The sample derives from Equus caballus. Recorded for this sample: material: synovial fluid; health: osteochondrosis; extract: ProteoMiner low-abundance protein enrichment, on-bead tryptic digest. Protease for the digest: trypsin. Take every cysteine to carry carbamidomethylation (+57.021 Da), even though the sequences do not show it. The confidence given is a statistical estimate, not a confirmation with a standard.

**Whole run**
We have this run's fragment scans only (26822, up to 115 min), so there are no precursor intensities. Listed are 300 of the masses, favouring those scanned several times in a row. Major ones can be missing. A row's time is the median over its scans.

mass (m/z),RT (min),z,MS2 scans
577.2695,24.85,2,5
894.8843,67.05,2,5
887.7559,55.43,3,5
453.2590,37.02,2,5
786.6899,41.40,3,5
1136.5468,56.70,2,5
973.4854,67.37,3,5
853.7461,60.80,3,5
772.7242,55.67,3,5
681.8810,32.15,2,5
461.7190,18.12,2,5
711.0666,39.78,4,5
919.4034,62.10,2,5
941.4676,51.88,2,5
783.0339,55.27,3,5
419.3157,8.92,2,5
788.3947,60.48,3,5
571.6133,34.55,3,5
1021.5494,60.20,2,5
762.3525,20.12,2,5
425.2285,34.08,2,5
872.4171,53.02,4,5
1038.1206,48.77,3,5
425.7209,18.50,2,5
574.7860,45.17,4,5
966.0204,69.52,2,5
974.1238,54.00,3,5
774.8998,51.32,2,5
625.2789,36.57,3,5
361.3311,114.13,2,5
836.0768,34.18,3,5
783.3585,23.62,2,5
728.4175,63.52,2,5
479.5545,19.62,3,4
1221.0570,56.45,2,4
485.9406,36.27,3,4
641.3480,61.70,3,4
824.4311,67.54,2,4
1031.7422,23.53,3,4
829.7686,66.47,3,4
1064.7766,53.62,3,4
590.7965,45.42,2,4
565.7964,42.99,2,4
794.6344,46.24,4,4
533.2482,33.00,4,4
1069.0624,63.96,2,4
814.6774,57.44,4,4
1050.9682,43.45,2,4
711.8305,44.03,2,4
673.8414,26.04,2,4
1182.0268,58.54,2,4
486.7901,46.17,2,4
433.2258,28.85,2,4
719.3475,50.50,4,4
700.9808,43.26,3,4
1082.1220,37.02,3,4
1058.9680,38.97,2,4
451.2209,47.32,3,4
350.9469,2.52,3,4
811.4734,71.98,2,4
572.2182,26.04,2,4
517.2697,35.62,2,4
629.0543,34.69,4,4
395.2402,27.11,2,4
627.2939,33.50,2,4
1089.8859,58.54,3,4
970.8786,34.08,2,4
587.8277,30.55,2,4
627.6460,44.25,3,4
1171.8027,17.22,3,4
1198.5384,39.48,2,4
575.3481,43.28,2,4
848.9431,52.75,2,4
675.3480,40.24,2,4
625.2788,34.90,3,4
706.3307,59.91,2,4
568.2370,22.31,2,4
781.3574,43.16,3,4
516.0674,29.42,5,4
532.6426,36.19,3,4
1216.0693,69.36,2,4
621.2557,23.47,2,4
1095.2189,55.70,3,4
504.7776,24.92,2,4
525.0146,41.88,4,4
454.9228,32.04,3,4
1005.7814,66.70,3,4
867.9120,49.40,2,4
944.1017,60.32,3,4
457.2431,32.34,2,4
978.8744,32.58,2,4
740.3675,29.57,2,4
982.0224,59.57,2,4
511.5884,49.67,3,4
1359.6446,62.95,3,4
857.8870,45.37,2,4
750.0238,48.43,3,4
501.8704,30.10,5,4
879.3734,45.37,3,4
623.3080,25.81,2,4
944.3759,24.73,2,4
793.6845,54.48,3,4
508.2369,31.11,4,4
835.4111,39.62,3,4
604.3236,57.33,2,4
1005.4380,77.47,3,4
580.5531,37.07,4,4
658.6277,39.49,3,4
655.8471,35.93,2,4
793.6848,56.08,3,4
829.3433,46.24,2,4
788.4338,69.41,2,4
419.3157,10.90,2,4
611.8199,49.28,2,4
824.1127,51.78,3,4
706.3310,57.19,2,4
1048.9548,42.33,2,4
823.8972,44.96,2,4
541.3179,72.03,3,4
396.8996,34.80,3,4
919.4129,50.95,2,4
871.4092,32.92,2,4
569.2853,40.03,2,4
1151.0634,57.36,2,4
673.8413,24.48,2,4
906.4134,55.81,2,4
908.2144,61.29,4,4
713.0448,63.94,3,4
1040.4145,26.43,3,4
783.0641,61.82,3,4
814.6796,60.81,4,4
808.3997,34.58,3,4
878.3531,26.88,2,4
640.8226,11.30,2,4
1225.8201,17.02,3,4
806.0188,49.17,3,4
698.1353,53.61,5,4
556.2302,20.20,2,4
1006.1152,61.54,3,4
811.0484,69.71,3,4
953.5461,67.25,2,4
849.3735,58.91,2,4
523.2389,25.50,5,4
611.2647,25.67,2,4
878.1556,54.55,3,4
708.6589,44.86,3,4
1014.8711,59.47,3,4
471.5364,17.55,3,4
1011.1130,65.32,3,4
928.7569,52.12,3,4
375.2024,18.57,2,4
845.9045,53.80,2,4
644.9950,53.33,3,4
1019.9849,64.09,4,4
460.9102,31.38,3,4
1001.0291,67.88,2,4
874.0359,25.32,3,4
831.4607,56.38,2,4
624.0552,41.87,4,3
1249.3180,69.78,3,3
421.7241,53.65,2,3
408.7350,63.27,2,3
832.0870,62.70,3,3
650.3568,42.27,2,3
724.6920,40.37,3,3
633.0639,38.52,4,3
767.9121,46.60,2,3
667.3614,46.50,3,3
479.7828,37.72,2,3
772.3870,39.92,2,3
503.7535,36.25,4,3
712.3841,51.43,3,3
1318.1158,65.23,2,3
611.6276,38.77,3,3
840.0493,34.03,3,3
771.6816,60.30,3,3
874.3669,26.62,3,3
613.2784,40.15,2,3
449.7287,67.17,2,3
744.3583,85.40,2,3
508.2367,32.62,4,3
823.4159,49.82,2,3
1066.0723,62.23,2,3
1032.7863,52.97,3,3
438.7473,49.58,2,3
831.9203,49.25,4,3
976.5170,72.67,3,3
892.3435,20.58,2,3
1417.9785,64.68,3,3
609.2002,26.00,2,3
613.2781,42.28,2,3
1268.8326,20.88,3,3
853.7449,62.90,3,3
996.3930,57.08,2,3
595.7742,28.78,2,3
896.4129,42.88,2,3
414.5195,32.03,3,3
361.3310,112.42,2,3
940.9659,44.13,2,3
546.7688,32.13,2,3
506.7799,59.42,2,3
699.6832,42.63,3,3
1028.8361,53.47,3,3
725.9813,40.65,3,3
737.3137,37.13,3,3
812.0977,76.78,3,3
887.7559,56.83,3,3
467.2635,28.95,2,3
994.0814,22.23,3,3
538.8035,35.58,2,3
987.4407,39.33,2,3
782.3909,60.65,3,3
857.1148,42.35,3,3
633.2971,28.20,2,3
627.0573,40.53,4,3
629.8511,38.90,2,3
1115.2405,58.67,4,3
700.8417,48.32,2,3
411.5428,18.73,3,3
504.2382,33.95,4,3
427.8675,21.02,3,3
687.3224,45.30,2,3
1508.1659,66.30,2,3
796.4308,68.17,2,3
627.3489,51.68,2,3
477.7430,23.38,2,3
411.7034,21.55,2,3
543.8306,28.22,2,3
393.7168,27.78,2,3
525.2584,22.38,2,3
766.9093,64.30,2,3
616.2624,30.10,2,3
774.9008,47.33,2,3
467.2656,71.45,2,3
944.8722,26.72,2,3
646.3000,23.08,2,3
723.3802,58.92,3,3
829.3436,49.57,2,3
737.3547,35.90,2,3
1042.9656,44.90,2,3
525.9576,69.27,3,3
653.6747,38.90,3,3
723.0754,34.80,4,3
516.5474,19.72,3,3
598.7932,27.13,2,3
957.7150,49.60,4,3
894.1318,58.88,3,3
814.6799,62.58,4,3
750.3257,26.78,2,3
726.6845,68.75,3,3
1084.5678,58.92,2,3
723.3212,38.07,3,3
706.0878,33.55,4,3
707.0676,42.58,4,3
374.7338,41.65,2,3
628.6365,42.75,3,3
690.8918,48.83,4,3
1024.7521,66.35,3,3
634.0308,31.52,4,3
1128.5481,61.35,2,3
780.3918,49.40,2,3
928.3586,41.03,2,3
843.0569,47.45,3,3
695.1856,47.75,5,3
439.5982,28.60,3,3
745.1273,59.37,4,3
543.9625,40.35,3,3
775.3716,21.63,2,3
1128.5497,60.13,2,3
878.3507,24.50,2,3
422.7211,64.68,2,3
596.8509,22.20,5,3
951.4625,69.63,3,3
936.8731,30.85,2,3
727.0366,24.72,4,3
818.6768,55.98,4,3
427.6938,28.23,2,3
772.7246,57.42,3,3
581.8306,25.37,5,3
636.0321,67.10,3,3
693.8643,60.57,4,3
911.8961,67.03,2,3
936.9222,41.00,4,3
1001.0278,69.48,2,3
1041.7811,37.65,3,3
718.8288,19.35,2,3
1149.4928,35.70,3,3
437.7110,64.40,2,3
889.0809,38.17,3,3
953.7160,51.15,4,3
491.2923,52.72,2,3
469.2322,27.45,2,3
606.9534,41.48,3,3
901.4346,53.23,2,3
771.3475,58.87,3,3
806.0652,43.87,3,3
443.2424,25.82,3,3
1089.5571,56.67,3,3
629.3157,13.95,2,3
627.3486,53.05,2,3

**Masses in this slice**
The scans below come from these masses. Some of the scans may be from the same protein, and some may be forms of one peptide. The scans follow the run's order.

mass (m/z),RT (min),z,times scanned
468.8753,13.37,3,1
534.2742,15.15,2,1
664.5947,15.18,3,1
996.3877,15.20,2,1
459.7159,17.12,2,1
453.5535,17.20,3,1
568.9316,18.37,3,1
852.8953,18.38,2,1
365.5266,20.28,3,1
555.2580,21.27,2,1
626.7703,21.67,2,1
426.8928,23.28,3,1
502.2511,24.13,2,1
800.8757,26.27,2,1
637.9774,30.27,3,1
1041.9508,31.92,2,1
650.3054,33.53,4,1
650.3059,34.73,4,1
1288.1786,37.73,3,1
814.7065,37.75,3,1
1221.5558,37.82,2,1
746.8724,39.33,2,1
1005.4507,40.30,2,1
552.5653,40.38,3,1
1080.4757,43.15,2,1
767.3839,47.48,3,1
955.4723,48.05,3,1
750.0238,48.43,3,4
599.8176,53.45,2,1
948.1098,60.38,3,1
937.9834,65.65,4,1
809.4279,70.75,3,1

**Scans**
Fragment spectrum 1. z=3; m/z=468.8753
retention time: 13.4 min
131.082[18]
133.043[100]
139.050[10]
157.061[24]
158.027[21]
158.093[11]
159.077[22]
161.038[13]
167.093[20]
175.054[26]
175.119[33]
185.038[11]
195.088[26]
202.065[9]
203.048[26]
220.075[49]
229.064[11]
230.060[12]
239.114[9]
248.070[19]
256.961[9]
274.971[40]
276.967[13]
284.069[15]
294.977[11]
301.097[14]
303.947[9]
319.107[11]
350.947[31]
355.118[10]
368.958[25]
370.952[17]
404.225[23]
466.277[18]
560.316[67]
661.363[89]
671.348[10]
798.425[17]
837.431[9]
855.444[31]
Peptide: CSAACGHTGVQTR
Match confidence: 99%
Source protein: Cartilage intermediate layer protein (CILP, F7C2J3)
Identified fragments:
- 131.082: int(SA-28)
- 133.043: a1
- 158.093: y1-17
- 159.077: int(SA)
- 167.093: int(GH-28)
- 175.119: y1
- 195.088: int(GH)
- 220.075: a2
- 230.060: b2-18
- 239.114: int(HT)
- 248.070: b2
- 301.097: b3-18
- 319.107: b3
- 355.118: int(CGH)
- 404.225: y3
- 560.316: y5
- 661.363: y6
- 798.425: y7
- 837.431: y8-18
- 855.444: y8

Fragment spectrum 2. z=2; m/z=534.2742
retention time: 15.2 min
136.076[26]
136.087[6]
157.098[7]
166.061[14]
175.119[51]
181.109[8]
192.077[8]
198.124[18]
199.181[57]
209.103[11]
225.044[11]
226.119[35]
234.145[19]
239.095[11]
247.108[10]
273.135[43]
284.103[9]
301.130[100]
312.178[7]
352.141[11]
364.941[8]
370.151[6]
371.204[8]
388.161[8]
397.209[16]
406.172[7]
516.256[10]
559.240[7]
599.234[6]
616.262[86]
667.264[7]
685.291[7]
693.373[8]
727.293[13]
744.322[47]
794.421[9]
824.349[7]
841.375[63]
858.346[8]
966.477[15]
Peptide: IIPQGSCHR
Match confidence: 99%
Source protein: Cartilage intermediate layer protein (CILP, F7C2J3)
Identified fragments:
- 175.119: y1
- 198.124: int(PQ-28)
- 199.181: a2
- 226.119: int(PQ)
- 312.178: y2
- 559.240: y4
- 599.234: y5-17
- 616.262: y5
- 667.264: int(PQGSCH)
- 727.293: y6-17
- 744.322: y6
- 824.349: y7-17
- 841.375: y7

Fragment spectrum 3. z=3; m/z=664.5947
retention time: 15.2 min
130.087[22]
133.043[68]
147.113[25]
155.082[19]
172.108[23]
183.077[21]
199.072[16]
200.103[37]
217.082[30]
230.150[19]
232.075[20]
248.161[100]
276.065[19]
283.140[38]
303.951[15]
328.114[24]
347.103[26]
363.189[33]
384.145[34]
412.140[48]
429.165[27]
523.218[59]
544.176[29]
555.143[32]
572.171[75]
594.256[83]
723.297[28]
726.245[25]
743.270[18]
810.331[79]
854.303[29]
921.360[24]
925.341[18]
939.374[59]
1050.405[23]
Peptide: CGGHCPGQAQESEACDTK
Match confidence: 99%
Source protein: Complement factor properdin (CFP, F6SP74)
Identified fragments:
- 130.087: y1-17
- 133.043: a1
- 147.113: y1
- 155.082: int(PG)
- 172.108: int(QA-28)
- 199.072: int(ES-18)
- 200.103: int(QA)
- 217.082: int(ES)
- 230.150: y2-18
- 232.075: int(AC)
- 248.161: y2
- 276.065: int(CD)
- 283.140: int(PGQ)
- 347.103: int(ACD)
- 363.189: y3
- 384.145: a4
- 412.140: b4
- 523.218: y4
- 544.176: a5
- 572.171: b5
- 594.256: y5
- 723.297: y6
- 726.245: b7
- 810.331: y7
- 854.303: b8
- 921.360: y8-18
- 925.341: b9
- 939.374: y8
- 1050.405: y9-17

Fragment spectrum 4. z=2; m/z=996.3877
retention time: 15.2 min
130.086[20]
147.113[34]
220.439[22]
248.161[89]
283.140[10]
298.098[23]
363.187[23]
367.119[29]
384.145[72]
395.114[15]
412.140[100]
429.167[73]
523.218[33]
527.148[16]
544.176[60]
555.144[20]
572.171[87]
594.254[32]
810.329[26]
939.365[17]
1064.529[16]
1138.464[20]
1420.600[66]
Same neutral mass as scan 3, in a different charge state and at about the same time. Shared peaks include scan 3's b5, y1, y2, y3, y4, y5, y7 and y8.
Peptide: CGGHCPGQAQESEACDTK
Match confidence: 99%
Source protein: Complement factor properdin (CFP, F6SP74)
Identified fragments:
- 130.086: y1-17
- 147.113: y1
- 248.161: y2
- 283.140: int(PGQ)
- 298.098: int(HC)
- 363.187: y3
- 384.145: a4
- 412.140: b4
- 523.218: y4
- 544.176: a5
- 572.171: b5
- 594.254: y5
- 810.329: y7
- 939.365: y8
- 1138.464: y10
- 1420.600: y13

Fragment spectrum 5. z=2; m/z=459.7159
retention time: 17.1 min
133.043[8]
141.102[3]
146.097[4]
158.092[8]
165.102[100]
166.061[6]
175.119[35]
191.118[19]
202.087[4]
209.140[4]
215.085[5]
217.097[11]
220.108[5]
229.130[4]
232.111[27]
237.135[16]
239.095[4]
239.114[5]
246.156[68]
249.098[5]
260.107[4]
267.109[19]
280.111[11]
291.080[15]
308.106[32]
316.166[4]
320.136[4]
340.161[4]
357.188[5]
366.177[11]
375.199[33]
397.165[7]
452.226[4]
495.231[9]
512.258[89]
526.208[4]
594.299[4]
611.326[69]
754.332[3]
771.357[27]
Peptide: FCVHEAR
Match confidence: 99%
Source protein: Vitamin K-dependent protein C (PROC, A0A3Q2HDL4)
Identified fragments:
- 133.043: imm(C(cam))
- 158.092: y1-17
- 175.119: y1
- 209.140: int(VH-28)
- 229.130: y2-17
- 232.111: int(CV-28)
- 237.135: int(VH)
- 239.114: int(HE-28)
- 246.156: y2
- 249.098: int(HE-18)
- 260.107: int(CV)
- 267.109: int(HE)
- 280.111: a2
- 308.106: b2
- 357.188: y3-18
- 366.177: int(VHE)
- 375.199: y3
- 397.165: int(CVH)
- 495.231: y4-17
- 512.258: y4
- 526.208: int(CVHE)
- 594.299: y5-17
- 611.326: y5
- 754.332: y6-17
- 771.357: y6

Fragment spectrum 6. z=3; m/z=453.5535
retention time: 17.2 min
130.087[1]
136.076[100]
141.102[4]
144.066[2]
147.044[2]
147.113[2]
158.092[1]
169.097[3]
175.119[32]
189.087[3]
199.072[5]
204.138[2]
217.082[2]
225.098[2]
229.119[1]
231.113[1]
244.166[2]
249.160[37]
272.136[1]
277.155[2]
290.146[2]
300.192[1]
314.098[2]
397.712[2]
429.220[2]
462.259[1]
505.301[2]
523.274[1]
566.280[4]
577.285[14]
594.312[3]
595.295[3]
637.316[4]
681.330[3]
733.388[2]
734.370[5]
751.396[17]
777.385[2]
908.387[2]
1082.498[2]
Peptide: YIDTDPAHRDR
Match confidence: 90%
Source protein: Gelsolin (GSN, Q28372)
Identified fragments:
- 136.076: imm(Y)
- 141.102: int(PA-28)
- 158.092: y1-17
- 169.097: int(PA)
- 175.119: y1
- 189.087: int(DT-28)
- 199.072: int(DT-18)
- 217.082: int(DT)
- 229.119: int(ID)
- 249.160: a2
- 272.136: y2-18
- 277.155: b2
- 290.146: y2
- 429.220: y3-17
- 462.259: int(PAHR)
- 566.280: y4-17
- 577.285: int(PAHRD)
- 637.316: y5-17
- 733.388: y6-18
- 734.370: y6-17
- 751.396: y6
- 1082.498: y9

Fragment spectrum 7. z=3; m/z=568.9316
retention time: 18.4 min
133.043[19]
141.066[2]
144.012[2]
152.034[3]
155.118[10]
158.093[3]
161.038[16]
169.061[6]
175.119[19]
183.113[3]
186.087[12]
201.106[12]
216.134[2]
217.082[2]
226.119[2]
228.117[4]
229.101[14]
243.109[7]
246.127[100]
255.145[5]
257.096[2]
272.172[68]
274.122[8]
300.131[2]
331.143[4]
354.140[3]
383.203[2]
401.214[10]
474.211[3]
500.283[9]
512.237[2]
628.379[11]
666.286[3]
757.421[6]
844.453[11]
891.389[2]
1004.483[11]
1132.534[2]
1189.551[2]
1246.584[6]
Peptide: CIGQGGQCSEKVEPR
Match confidence: 99%
Source protein: Complement factor properdin (CFP, F6SP74)
Identified fragments:
- 133.043: a1
- 158.093: y1-17
- 175.119: y1
- 186.087: int(GQ)
- 217.082: int(SE)
- 243.109: int(GQG)
- 246.127: a2
- 255.145: y2-17
- 272.172: y2
- 274.122: b2
- 300.131: int(GQGG)
- 331.143: b3
- 383.203: y3-18
- 401.214: y3
- 500.283: y4
- 628.379: y5
- 757.421: y6
- 844.453: y7
- 1004.483: y8
- 1132.534: y9
- 1246.584: y11

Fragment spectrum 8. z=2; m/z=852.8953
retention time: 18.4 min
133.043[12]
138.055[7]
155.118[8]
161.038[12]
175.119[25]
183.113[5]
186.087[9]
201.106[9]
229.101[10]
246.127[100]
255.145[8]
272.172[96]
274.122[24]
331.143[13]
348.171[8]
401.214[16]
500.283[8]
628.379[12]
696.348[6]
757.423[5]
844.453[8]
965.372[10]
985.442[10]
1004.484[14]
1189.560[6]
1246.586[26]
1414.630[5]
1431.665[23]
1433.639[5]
The same neutral mass as scan 7, at another charge and at about the same time. The peaks in common include that scan's y2, y3, y4, y5, y6, y7, y8 and y11.
Peptide: CIGQGGQCSEKVEPR
Match confidence: 99%
Source protein: Complement factor properdin (CFP, F6SP74)
Identified fragments:
- 133.043: a1
- 175.119: y1
- 186.087: int(GQ)
- 246.127: a2
- 255.145: y2-17
- 272.172: y2
- 274.122: b2
- 331.143: b3
- 401.214: y3
- 500.283: y4
- 628.379: y5
- 757.423: y6
- 844.453: y7
- 1004.484: y8
- 1189.560: y10
- 1246.586: y11
- 1414.630: y13-17
- 1431.665: y13

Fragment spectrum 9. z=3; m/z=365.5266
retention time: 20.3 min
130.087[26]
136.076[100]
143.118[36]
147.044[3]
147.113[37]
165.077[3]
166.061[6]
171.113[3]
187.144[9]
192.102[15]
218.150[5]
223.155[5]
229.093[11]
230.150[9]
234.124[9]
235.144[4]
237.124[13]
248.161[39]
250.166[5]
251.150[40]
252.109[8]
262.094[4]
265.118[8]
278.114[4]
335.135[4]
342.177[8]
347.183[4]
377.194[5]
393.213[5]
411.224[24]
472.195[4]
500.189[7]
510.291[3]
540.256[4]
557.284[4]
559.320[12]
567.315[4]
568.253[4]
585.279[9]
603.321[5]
Peptide: LHNYGVYTK
Match confidence: 99%
Source protein: Vitamin K-dependent protein C (PROC, A0A3Q2HDL4)
Identified fragments:
- 130.087: y1-17
- 136.076: imm(Y)
- 147.113: y1
- 223.155: a2
- 230.150: y2-18
- 237.124: int(YT-28)
- 248.161: y2
- 251.150: b2
- 252.109: int(HN)
- 265.118: int(YT)
- 278.114: int(NY)
- 335.135: int(NYG)
- 347.183: b3-18
- 393.213: y3-18
- 411.224: y3
- 472.195: int(HNYG)
- 510.291: y4
- 557.284: a5
- 567.315: y5
- 568.253: b5-17
- 585.279: b5

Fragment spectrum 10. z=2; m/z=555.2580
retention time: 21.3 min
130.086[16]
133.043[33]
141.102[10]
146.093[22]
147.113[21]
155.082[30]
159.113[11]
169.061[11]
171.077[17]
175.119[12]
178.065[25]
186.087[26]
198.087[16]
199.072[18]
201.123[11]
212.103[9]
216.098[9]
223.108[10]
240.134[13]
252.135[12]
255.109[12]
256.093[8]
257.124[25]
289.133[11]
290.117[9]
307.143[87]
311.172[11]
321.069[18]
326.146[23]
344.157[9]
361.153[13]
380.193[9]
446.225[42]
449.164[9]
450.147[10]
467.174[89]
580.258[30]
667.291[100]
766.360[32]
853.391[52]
Peptide: AGQSVSLCCK
Match confidence: 99%
Source protein: Cartilage intermediate layer protein (CILP, F7C2J3)
Identified fragments:
- 130.086: y1-17
- 133.043: imm(C(cam))
- 147.113: y1
- 186.087: int(GQ)
- 198.087: int(QS-18)
- 201.123: int(SL)
- 216.098: int(QS)
- 257.124: b3
- 289.133: y2-18
- 290.117: y2-17
- 307.143: y2
- 321.069: int(CC)
- 326.146: b4-18
- 344.157: b4
- 361.153: int(SLC)
- 449.164: y3-18
- 450.147: y3-17
- 467.174: y3
- 580.258: y4
- 667.291: y5
- 766.360: y6
- 853.391: y7

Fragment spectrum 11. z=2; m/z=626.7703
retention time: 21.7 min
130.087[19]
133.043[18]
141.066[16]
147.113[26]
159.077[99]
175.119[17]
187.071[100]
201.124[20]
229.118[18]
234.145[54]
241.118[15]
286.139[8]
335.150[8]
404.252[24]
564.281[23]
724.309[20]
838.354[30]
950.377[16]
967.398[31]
Peptide: DAVENCCGISK
Match confidence: 99%
Source protein: Cartilage intermediate layer protein (CILP, F7C2J3)
Identified fragments:
- 130.087: y1-17
- 133.043: imm(C(cam))
- 147.113: y1
- 159.077: a2
- 187.071: b2
- 201.124: int(IS)
- 229.118: int(VE)
- 234.145: y2
- 286.139: b3
- 404.252: y4
- 564.281: y5
- 724.309: y6
- 838.354: y7
- 950.377: y8-17
- 967.398: y8

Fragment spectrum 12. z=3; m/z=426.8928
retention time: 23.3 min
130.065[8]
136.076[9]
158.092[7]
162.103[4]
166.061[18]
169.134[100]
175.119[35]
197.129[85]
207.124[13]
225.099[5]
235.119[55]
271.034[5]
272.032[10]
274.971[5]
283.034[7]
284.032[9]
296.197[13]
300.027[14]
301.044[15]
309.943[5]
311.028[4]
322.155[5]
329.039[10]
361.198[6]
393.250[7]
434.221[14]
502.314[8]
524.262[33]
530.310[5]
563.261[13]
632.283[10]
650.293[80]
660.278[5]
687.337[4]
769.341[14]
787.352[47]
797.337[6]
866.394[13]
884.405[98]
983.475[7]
Peptide: VPVVPHSECVR
Match confidence: 99%
Source protein: Vitamin K-dependent protein C (PROC, A0A3Q2HDL4)
Identified fragments:
- 158.092: y1-17
- 169.134: a2
- 175.119: y1
- 197.129: b2
- 207.124: int(PH-28)
- 225.099: int(HS)
- 235.119: int(PH)
- 296.197: b3
- 393.250: int(PVVP)
- 434.221: y3
- 530.310: int(PVVPH)
- 563.261: y4
- 632.283: y5-18
- 650.293: y5
- 769.341: y6-18
- 787.352: y6
- 866.394: y7-18
- 884.405: y7
- 983.475: y8

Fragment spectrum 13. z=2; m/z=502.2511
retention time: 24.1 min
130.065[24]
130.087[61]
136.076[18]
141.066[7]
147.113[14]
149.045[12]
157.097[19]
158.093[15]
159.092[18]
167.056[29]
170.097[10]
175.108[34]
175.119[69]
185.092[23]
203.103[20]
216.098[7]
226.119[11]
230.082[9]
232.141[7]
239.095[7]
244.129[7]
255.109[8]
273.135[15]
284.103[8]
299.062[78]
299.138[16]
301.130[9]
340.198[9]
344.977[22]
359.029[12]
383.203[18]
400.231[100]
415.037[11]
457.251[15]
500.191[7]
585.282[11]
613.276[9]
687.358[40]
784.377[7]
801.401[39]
Peptide: TTNWTPAGR
Match confidence: 99%
Source protein: Cartilage intermediate layer protein (CILP, F7C2J3)
Identified fragments:
- 158.093: y1-17
- 159.092: imm(W)
- 175.108: a2
- 175.119: y1
- 185.092: b2-18
- 203.103: b2
- 216.098: int(TN)
- 226.119: int(PAG)
- 232.141: y2
- 273.135: int(NW-28)
- 299.138: b3-18
- 301.130: int(NW)
- 383.203: y4-17
- 400.231: y4
- 687.358: y6
- 784.377: y7-17
- 801.401: y7

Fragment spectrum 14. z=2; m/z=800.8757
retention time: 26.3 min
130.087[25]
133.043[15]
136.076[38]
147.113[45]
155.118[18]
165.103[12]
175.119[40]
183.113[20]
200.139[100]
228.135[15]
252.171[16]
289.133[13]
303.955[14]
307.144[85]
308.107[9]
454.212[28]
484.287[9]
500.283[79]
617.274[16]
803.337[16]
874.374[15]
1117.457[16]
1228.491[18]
Peptide: NLKQDQAGEYFCK
Match confidence: 99%
Source protein: Cartilage intermediate layer protein (CILP, F7C2J3)
Identified fragments:
- 130.087: y1-17
- 133.043: imm(C(cam))
- 136.076: imm(Y)
- 147.113: y1
- 200.139: a2
- 228.135: b2
- 289.133: y2-18
- 307.144: y2
- 308.107: int(FC)
- 454.212: y3
- 484.287: b4
- 617.274: y4
- 803.337: y6
- 874.374: y7
- 1117.457: y9
- 1228.491: y10-17

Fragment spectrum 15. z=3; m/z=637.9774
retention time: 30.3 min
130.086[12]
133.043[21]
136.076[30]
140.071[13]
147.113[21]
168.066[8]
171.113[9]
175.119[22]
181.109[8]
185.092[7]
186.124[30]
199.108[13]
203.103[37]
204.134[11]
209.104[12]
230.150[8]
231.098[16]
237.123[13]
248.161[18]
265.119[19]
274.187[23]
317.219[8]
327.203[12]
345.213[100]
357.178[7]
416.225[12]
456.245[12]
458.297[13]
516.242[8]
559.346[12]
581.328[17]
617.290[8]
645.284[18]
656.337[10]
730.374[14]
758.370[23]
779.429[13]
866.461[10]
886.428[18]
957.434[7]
Peptide: TEEREIQCSGYTLPTK
Match confidence: 99%
Source protein: Cartilage intermediate layer protein (CILP, F7C2J3)
Identified fragments:
- 130.086: y1-17
- 133.043: imm(C(cam))
- 136.076: imm(Y)
- 147.113: y1
- 171.113: int(PT-28)
- 199.108: int(PT)
- 203.103: a2
- 230.150: y2-18
- 231.098: b2
- 237.123: int(YT-28)
- 248.161: y2
- 265.119: int(YT)
- 327.203: y3-18
- 345.213: y3
- 458.297: y4
- 516.242: b4
- 559.346: y5
- 617.290: a5
- 645.284: b5
- 730.374: a6
- 758.370: b6
- 779.429: y7
- 866.461: y8
- 886.428: b7

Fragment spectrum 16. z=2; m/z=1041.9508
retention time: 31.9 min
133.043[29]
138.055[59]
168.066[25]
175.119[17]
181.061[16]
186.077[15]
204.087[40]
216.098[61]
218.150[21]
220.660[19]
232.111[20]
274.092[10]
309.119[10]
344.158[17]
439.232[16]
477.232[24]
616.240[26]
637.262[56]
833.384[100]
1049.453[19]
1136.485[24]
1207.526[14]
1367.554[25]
Peptide: SQAGLCVCASSEPVCGSDAK
Match confidence: 99%
Source protein: Serine protease HTRA1 (HTRA1, A0A9L0RVJ3)
Identified fragments:
- 133.043: imm(C(cam))
- 216.098: b2
- 218.150: y2
- 344.158: b4
- 439.232: b5-18
- 477.232: y5
- 616.240: int(PVCGSD)
- 637.262: y6
- 833.384: y8
- 1049.453: y10
- 1136.485: y11
- 1207.526: y12
- 1367.554: y13

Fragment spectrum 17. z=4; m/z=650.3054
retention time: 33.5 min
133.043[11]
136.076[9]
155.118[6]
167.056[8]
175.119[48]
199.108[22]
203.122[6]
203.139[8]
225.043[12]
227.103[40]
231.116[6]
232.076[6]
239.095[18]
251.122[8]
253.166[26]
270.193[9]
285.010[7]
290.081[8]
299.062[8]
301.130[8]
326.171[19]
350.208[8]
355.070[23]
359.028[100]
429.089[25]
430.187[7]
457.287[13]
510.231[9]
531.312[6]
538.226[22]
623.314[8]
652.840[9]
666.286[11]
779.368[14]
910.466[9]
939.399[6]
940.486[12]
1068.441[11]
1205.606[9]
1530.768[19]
Peptide: LGDDHLQCEPEVMFPCGRPGKR
Match confidence: 90%
Source protein: Vitamin K-dependent protein C (PROC, A0A3Q2HDL4)
Identified fragments:
- 133.043: imm(C(cam))
- 175.119: y1
- 326.171: int(PEV)
- 457.287: y4
- 510.231: a5
- 538.226: b5
- 652.840: y11^2
- 779.368: b7
- 910.466: y8-17
- 939.399: b8
- 1068.441: b9
- 1205.606: y10
- 1530.768: y13

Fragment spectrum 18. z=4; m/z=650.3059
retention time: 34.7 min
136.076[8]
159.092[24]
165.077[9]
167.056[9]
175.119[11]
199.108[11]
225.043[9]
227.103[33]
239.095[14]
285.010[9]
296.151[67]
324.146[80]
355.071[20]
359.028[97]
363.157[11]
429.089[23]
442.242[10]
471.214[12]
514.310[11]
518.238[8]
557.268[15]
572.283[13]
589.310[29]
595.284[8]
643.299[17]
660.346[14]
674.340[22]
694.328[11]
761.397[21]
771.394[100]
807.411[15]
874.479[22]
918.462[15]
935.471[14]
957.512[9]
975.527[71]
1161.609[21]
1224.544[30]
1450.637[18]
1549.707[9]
Peptide: RLGDDHLQCEPEVMFPCGRPGK
Match confidence: 99%
Source protein: Vitamin K-dependent protein C (PROC, A0A3Q2HDL4)
Identified fragments:
- 442.242: b4
- 471.214: int(PCGR)
- 514.310: y5
- 557.268: b5
- 674.340: y6
- 694.328: b6
- 771.394: y7
- 807.411: b7
- 918.462: y8
- 935.471: b8
- 1224.544: b10
- 1450.637: b12
- 1549.707: b13

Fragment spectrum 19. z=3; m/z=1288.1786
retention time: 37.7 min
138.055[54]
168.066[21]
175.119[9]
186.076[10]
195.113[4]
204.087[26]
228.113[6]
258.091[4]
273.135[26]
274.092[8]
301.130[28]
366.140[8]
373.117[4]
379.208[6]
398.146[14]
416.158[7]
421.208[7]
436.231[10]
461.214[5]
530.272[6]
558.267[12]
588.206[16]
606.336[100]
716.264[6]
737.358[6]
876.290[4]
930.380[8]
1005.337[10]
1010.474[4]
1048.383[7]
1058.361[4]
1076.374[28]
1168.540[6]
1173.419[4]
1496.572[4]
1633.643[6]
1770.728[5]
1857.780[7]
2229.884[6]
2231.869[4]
Peptide: no confident match

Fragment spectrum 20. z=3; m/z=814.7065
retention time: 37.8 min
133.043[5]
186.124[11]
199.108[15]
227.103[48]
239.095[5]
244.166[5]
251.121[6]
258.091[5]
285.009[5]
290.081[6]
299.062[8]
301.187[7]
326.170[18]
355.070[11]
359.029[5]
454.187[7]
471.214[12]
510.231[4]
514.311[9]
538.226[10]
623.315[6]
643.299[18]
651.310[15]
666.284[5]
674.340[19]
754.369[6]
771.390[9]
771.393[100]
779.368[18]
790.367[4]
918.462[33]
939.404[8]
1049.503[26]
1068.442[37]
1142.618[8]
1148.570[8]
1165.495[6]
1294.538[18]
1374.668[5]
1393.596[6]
Relative to scan 17, the neutral mass is about 156.09 Da lighter. Recurring here: scan 17's b5, b7, b8 and b9. Shifted by that mass: scan 17's y4 to 301.187 (y3 here), y10 to 1049.503 (y9 here), y13 to 1374.668 (y12 here).
Peptide: LGDDHLQCEPEVMFPCGRPGK
Match confidence: 99%
Source protein: Vitamin K-dependent protein C (PROC, A0A3Q2HDL4)
Identified fragments:
- 133.043: imm(C(cam))
- 186.124: y2-18
- 199.108: int(EP-28)
- 227.103: int(EP)
- 258.091: int(PC)
- 290.081: int(CE)
- 301.187: y3
- 326.170: int(PEV)
- 471.214: int(PCGR)
- 510.231: a5
- 514.311: y5
- 538.226: b5
- 623.315: a6
- 651.310: b6
- 674.340: y6
- 754.369: y7-17
- 771.393: y7
- 779.368: b7
- 918.462: y8
- 939.404: b8
- 1049.503: y9
- 1068.442: b9
- 1148.570: y10
- 1165.495: b10
- 1294.538: b11
- 1374.668: y12
- 1393.596: b12

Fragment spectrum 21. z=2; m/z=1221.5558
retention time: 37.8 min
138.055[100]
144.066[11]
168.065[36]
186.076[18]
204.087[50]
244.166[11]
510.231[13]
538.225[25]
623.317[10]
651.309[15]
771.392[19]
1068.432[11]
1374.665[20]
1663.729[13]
Same neutral mass as scan 20, in a different charge state and at about the same time. Recurring here: scan 20's b5, b6, b9, y7 and y12.
Peptide: LGDDHLQCEPEVMFPCGRPGK
Match confidence: 90%
Source protein: Vitamin K-dependent protein C (PROC, A0A3Q2HDL4)
Identified fragments:
- 510.231: a5
- 538.225: b5
- 623.317: a6
- 651.309: b6
- 771.392: y7
- 1068.432: b9
- 1374.665: y12
- 1663.729: y14

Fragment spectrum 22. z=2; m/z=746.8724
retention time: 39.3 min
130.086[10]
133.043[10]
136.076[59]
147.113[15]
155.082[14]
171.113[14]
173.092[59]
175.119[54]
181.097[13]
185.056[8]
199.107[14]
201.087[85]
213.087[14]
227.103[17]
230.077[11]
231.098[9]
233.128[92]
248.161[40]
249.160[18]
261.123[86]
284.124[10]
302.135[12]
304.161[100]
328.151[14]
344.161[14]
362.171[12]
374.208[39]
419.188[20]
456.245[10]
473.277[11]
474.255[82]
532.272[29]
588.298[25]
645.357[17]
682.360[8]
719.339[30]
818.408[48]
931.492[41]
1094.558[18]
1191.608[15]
Peptide: AETPYIVMNPETK
Match confidence: 99%
Source protein: Cartilage intermediate layer protein (CILP, F7C2J3)
Identified fragments:
- 130.086: y1-17
- 136.076: imm(Y)
- 147.113: y1
- 171.113: int(TP-28)
- 173.092: a2
- 181.097: int(TP-18)
- 199.107: int(TP)
- 201.087: b2
- 213.087: int(ET-18)
- 227.103: int(PE)
- 231.098: int(ET)
- 233.128: int(PY-28)
- 248.161: y2
- 261.123: int(PY)
- 284.124: b3-18
- 302.135: b3
- 328.151: int(ETP)
- 344.161: int(TPY-18)
- 362.171: int(TPY)
- 374.208: int(PYI)
- 456.245: y4-18
- 473.277: int(PYIV)
- 474.255: y4
- 588.298: y5
- 719.339: y6
- 818.408: y7
- 931.492: y8
- 1094.558: y9
- 1191.608: y10

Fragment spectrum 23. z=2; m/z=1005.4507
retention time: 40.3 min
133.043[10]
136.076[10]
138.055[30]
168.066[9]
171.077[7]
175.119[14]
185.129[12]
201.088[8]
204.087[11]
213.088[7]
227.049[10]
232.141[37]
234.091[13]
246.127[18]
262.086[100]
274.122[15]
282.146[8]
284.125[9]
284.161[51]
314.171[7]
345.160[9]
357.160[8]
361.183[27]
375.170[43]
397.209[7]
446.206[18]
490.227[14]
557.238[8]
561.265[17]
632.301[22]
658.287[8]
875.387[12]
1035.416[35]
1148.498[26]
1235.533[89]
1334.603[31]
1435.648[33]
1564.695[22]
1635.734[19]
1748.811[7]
Peptide: TCLAETVSLCNEAAEEGR
Match confidence: 99%
Source protein: Cartilage intermediate layer protein (CILP, F7C2J3)
Identified fragments:
- 133.043: imm(C(cam))
- 175.119: y1
- 185.129: int(LA)
- 201.088: int(AE)
- 232.141: y2
- 234.091: a2
- 246.127: int(CL-28)
- 262.086: b2
- 274.122: int(CL)
- 314.171: int(LAE)
- 345.160: int(CLA)
- 357.160: b3-18
- 361.183: y3
- 375.170: b3
- 446.206: b4
- 490.227: y4
- 557.238: b5-18
- 561.265: y5
- 632.301: y6
- 658.287: b6-18
- 875.387: y8
- 1035.416: y9
- 1148.498: y10
- 1235.533: y11
- 1334.603: y12
- 1435.648: y13
- 1564.695: y14
- 1635.734: y15
- 1748.811: y16

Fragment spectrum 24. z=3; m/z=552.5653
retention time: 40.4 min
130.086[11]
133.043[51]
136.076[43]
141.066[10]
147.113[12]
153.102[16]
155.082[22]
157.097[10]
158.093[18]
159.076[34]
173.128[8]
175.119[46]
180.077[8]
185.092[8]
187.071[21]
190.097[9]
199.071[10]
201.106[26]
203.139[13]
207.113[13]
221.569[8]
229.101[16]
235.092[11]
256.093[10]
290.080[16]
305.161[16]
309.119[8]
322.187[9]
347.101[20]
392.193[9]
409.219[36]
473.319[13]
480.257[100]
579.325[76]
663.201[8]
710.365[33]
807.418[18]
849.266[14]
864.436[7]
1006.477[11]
Peptide: DACEGDSGGPMVASFR
Match confidence: 99%
Source protein: Vitamin K-dependent protein C (PROC, A0A3Q2HDL4)
Identified fragments:
- 133.043: imm(C(cam))
- 155.082: int(GP)
- 158.093: y1-17
- 159.076: a2
- 175.119: y1
- 187.071: b2
- 201.106: int(PM-28)
- 229.101: int(PM)
- 290.080: int(CE)
- 305.161: y2-17
- 322.187: y2
- 347.101: b3
- 392.193: y3-17
- 409.219: y3
- 480.257: y4
- 579.325: y5
- 710.365: y6
- 807.418: y7
- 849.266: b9
- 864.436: y8

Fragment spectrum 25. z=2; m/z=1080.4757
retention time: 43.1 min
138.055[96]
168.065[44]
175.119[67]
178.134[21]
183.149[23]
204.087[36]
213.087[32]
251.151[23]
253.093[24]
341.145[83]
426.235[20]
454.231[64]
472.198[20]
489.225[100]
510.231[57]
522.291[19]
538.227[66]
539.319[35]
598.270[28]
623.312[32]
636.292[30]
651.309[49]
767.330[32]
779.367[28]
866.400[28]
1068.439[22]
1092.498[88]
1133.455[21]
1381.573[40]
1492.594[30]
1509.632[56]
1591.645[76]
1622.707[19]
Against scan 21, the neutral mass is about 282.16 Da lighter. The peaks in common include that scan's b5, b6 and b9. Shifted by that mass: scan 21's y7 to 489.225 (y4 here), y12 to 1092.498 (y9 here), y14 to 1381.573 (y11 here).
Peptide: LGDDHLQCEPEVMFPCGR
Match confidence: 90%
Source protein: Vitamin K-dependent protein C (PROC, A0A3Q2HDL4)
Identified fragments:
- 175.119: y1
- 251.151: int(HL)
- 253.093: int(DH)
- 472.198: y4-17
- 489.225: y4
- 510.231: a5
- 538.227: b5
- 623.312: a6
- 636.292: y5
- 651.309: b6
- 767.330: y6
- 779.367: b7
- 866.400: y7
- 1068.439: b9
- 1092.498: y9
- 1381.573: y11
- 1492.594: y12-17
- 1509.632: y12
- 1622.707: y13

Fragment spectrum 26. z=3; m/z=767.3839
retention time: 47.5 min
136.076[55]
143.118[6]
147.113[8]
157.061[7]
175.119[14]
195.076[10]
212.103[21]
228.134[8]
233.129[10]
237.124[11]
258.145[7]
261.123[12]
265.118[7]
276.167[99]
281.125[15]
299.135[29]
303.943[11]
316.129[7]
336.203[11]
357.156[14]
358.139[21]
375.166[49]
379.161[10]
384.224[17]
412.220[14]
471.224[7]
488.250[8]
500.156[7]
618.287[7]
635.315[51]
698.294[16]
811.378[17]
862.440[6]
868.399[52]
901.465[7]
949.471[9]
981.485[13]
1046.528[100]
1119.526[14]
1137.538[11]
Peptide: VVHCSDLGLSSVPSNIPFDTR
Match confidence: 99%
Source protein: Asporin (ASPN, A0A9L0SRJ6)
Identified fragments:
- 175.119: y1
- 228.134: int(NI)
- 258.145: int(GLS)
- 261.123: y4-17^2
- 276.167: y2
- 281.125: int(PSN-18)
- 299.135: int(PSN)
- 336.203: b3
- 412.220: int(PSNI)
- 500.156: int(HCSD)
- 618.287: y5-17
- 635.315: y5
- 698.294: b6
- 811.378: b7
- 862.440: y7
- 868.399: b8
- 949.471: y8
- 981.485: b9
- 1046.528: y9
- 1137.538: b11-18

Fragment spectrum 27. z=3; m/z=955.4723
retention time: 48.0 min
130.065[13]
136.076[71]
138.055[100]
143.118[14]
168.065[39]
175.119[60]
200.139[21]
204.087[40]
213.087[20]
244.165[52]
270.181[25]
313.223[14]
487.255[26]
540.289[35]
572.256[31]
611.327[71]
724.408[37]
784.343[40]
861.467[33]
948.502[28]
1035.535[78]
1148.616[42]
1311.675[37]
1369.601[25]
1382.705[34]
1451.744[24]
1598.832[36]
Peptide: NWRDPDQTEGLGLAYLSSHIAHVER
Match confidence: 99%
Source protein: Gelsolin (GSN, Q28372)
Identified fragments:
- 136.076: imm(Y)
- 175.119: y1
- 213.087: int(DP)
- 540.289: y4
- 572.256: b4
- 611.327: y5
- 724.408: y6
- 784.343: b6
- 861.467: y7
- 948.502: y8
- 1035.535: y9
- 1148.616: y10
- 1311.675: y11
- 1369.601: b12
- 1382.705: y12

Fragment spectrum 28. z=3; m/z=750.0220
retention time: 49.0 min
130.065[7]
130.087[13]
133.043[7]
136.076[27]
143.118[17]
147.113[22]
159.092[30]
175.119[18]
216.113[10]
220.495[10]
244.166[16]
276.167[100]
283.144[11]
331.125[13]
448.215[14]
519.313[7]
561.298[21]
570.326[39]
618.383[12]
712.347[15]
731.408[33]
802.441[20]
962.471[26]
Peptide: TM[+15.9949]HNLVSENMLCAGILGDTR
Match confidence: 80%
Other candidates: TMHNLVSENM[+15.9949]LCAGILGDTR (10%)
Too few site-determining ions to place the modification firmly.
Source protein: Vitamin K-dependent protein C (PROC, A0A3Q2HDL4)
Identified fragments for the leading candidate:
- 133.043: imm(C(cam))
- 175.119: y1
- 276.167: y2
- 331.125: int(SEN)
- 448.215: y4
- 561.298: y5
- 712.347: b6
- 731.408: y7
- 802.441: y8
- 962.471: y9

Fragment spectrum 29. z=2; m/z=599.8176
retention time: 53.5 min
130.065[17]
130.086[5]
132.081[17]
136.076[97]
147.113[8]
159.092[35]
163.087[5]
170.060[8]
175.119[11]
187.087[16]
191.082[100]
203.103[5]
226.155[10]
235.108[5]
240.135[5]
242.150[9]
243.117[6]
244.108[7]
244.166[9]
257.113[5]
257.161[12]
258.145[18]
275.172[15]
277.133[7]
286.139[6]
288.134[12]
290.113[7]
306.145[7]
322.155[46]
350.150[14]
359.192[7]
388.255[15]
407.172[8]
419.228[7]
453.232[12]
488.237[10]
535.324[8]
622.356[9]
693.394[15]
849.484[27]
Peptide: YWGVASFLQK
Match confidence: 99%
Source protein: Retinol-binding protein 4 (RBP4, Q28369)
Identified fragments:
- 130.086: y1-17
- 136.076: imm(Y)
- 147.113: y1
- 159.092: imm(W)
- 235.108: int(SF)
- 242.150: int(LQ)
- 244.108: int(WG)
- 257.161: y2-18
- 258.145: y2-17
- 275.172: y2
- 288.134: int(ASF-18)
- 306.145: int(ASF)
- 322.155: a2
- 350.150: b2
- 388.255: y3
- 407.172: b3
- 419.228: int(ASFL)
- 535.324: y4
- 622.356: y5
- 693.394: y6
- 849.484: y8

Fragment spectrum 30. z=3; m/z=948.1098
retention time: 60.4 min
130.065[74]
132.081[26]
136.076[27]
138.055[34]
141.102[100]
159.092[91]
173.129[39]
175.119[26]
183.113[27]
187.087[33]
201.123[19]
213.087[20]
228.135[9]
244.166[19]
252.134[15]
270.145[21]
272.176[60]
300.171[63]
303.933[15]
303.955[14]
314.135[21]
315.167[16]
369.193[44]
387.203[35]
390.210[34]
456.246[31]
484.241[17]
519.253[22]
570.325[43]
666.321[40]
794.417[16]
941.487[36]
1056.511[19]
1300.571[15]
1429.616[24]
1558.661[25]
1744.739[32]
Peptide: LWSLNPDTGLWEEEDDFKFESQR as its M+1 isotope
Match confidence: 98%
Source protein: Cartilage intermediate layer protein (CILP, F7C2J3)
Identified fragments:
- 159.092: imm(W)
- 173.129: int(SL-28)
- 175.119: y1
- 183.113: int(SL-18)
- 201.123: int(SL)
- 213.087: int(PD)
- 228.135: int(LN)
- 272.176: a2
- 300.171: b2
- 314.135: int(PDT)
- 315.167: int(SLN)
- 369.193: b3-18
- 387.203: b3
- 390.210: y3
- 484.241: int(PDTGL)
- 519.253: y4
- 666.321: y5
- 794.417: y6
- 941.487: y7
- 1056.511: y8
- 1300.571: y10
- 1429.616: y11
- 1558.661: y12
- 1744.739: y13

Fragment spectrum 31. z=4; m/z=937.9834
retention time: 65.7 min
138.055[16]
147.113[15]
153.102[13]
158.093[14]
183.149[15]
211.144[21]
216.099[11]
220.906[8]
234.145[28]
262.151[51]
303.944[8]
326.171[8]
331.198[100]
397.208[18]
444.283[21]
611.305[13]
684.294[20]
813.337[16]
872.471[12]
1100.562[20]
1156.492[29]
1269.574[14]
Peptide: RKEPIILDAMETNIIPLGEVDGEDPMGELEIPSK
Match confidence: 60%
Source protein: Cartilage intermediate layer protein (CILP, F7C2J3), if the peptide is right
Identified fragments:
- 147.113: y1
- 183.149: int(PI-28)
- 211.144: int(PI)
- 216.099: int(TN)
- 234.145: y2
- 331.198: y3
- 397.208: int(PLGE)
- 444.283: y4
- 611.305: int(PLGEVD)
- 872.471: y8
- 1100.562: y10
Likely co-fragmented peptide: NAPLDSNMVIFDEVITNQEGSYDSR, charge 3, m/z 938.77; its peaks: y2 262.151, y6 684.294, y7 813.337, y10 1156.492, y11 1269.574

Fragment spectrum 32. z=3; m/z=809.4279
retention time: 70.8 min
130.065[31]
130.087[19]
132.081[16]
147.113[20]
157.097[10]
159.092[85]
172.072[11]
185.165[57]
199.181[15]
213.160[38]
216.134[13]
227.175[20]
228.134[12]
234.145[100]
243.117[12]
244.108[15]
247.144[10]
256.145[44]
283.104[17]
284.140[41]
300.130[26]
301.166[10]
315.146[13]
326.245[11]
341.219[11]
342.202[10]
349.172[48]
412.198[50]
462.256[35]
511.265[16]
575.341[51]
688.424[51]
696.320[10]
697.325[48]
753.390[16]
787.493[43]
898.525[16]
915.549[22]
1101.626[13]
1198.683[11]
Peptide: LVNGQLTGWGDSPWQVILLDSK
Match confidence: 99%
Source protein: Vitamin K-dependent protein C (PROC, A0A3Q2HDL4)
Identified fragments:
- 130.087: y1-17
- 147.113: y1
- 159.092: imm(W)
- 172.072: int(NG)
- 185.165: a2
- 199.181: int(IL-28)
- 213.160: b2
- 216.134: y2-18
- 227.175: int(IL)
- 228.134: int(QV)
- 234.145: y2
- 244.108: int(GW)
- 256.145: int(PW-28)
- 284.140: int(PW)
- 300.130: int(NGQ)
- 315.146: int(WQ)
- 326.245: int(VIL)
- 341.219: int(QVI)
- 342.202: int(LLD)
- 349.172: y3
- 412.198: int(PWQ)
- 462.256: y4
- 511.265: int(PWQV)
- 575.341: y5
- 688.424: y6
- 787.493: y7
- 898.525: y8-17
- 915.549: y8
- 1101.626: y9
- 1198.683: y10

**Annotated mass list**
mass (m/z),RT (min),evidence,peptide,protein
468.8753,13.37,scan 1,CSAACGHTGVQTR,CILP
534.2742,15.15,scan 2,IIPQGSCHR,CILP
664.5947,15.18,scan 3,CGGHCPGQAQESEACDTK,CFP
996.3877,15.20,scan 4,CGGHCPGQAQESEACDTK,CFP
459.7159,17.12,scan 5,FCVHEAR,PROC
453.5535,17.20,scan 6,YIDTDPAHRDR,GSN
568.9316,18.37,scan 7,CIGQGGQCSEKVEPR,CFP
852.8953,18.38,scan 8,CIGQGGQCSEKVEPR,CFP
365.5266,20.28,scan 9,LHNYGVYTK,PROC
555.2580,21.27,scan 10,AGQSVSLCCK,CILP
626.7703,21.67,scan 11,DAVENCCGISK,CILP
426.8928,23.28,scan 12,VPVVPHSECVR,PROC
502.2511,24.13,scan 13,TTNWTPAGR,CILP
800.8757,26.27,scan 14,NLKQDQAGEYFCK,CILP
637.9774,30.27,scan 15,TEEREIQCSGYTLPTK,CILP
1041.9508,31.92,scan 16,SQAGLCVCASSEPVCGSDAK,HTRA1
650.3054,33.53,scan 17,LGDDHLQCEPEVMFPCGRPGKR,PROC
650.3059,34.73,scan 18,RLGDDHLQCEPEVMFPCGRPGK,PROC
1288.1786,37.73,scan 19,unknown,-
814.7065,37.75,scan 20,LGDDHLQCEPEVMFPCGRPGK,PROC
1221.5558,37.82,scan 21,LGDDHLQCEPEVMFPCGRPGK,PROC
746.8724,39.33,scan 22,AETPYIVMNPETK,CILP
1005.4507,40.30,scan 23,TCLAETVSLCNEAAEEGR,CILP
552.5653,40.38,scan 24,DACEGDSGGPMVASFR,PROC
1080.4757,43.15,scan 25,LGDDHLQCEPEVMFPCGR,PROC
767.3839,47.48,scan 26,VVHCSDLGLSSVPSNIPFDTR,ASPN
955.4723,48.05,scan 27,NWRDPDQTEGLGLAYLSSHIAHVER,GSN
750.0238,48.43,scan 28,TM[+15.9949]HNLVSENMLCAGILGDTR (site uncertain),PROC
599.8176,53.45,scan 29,YWGVASFLQK,RBP4
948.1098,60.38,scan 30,LWSLNPDTGLWEEEDDFKFESQR as its M+1 isotope,CILP
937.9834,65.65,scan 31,RKEPIILDAMETNIIPLGEVDGEDPMGELEIPSK (uncertain),"CILP, if the peptide is right"
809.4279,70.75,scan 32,LVNGQLTGWGDSPWQVILLDSK,PROC

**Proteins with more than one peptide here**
- Scans 1, 2, 10, 11, 13, 14, 15, 22, 23 and 30: 10 peptides of Cartilage intermediate layer protein (CILP, F7C2J3). These scans cover residues 107-115, 172-184, 187-204, 317-329, 333-342, 376-388, 460-486, 709-731 and 1038-1046 of its 1195 residues. Scan 31 may belong here too.
- Scans 3, 4, 7 and 8: 2 peptides of Complement factor properdin (CFP, F6SP74). These scans cover residues 103-117 and 169-186 of its 468 residues.
- Scans 5, 9, 12, 17, 18, 20, 21, 24, 25, 28 and 32: 10 peptides of Vitamin K-dependent protein C (PROC, A0A3Q2HDL4). These scans cover residues 152-158, 189-211, 233-254, 382-428 and 446-454 of its 478 residues.
- Scans 6 and 27: 2 peptides of Gelsolin (GSN, Q28372). These scans cover residues 344-368 and 679-689 of its 731 residues.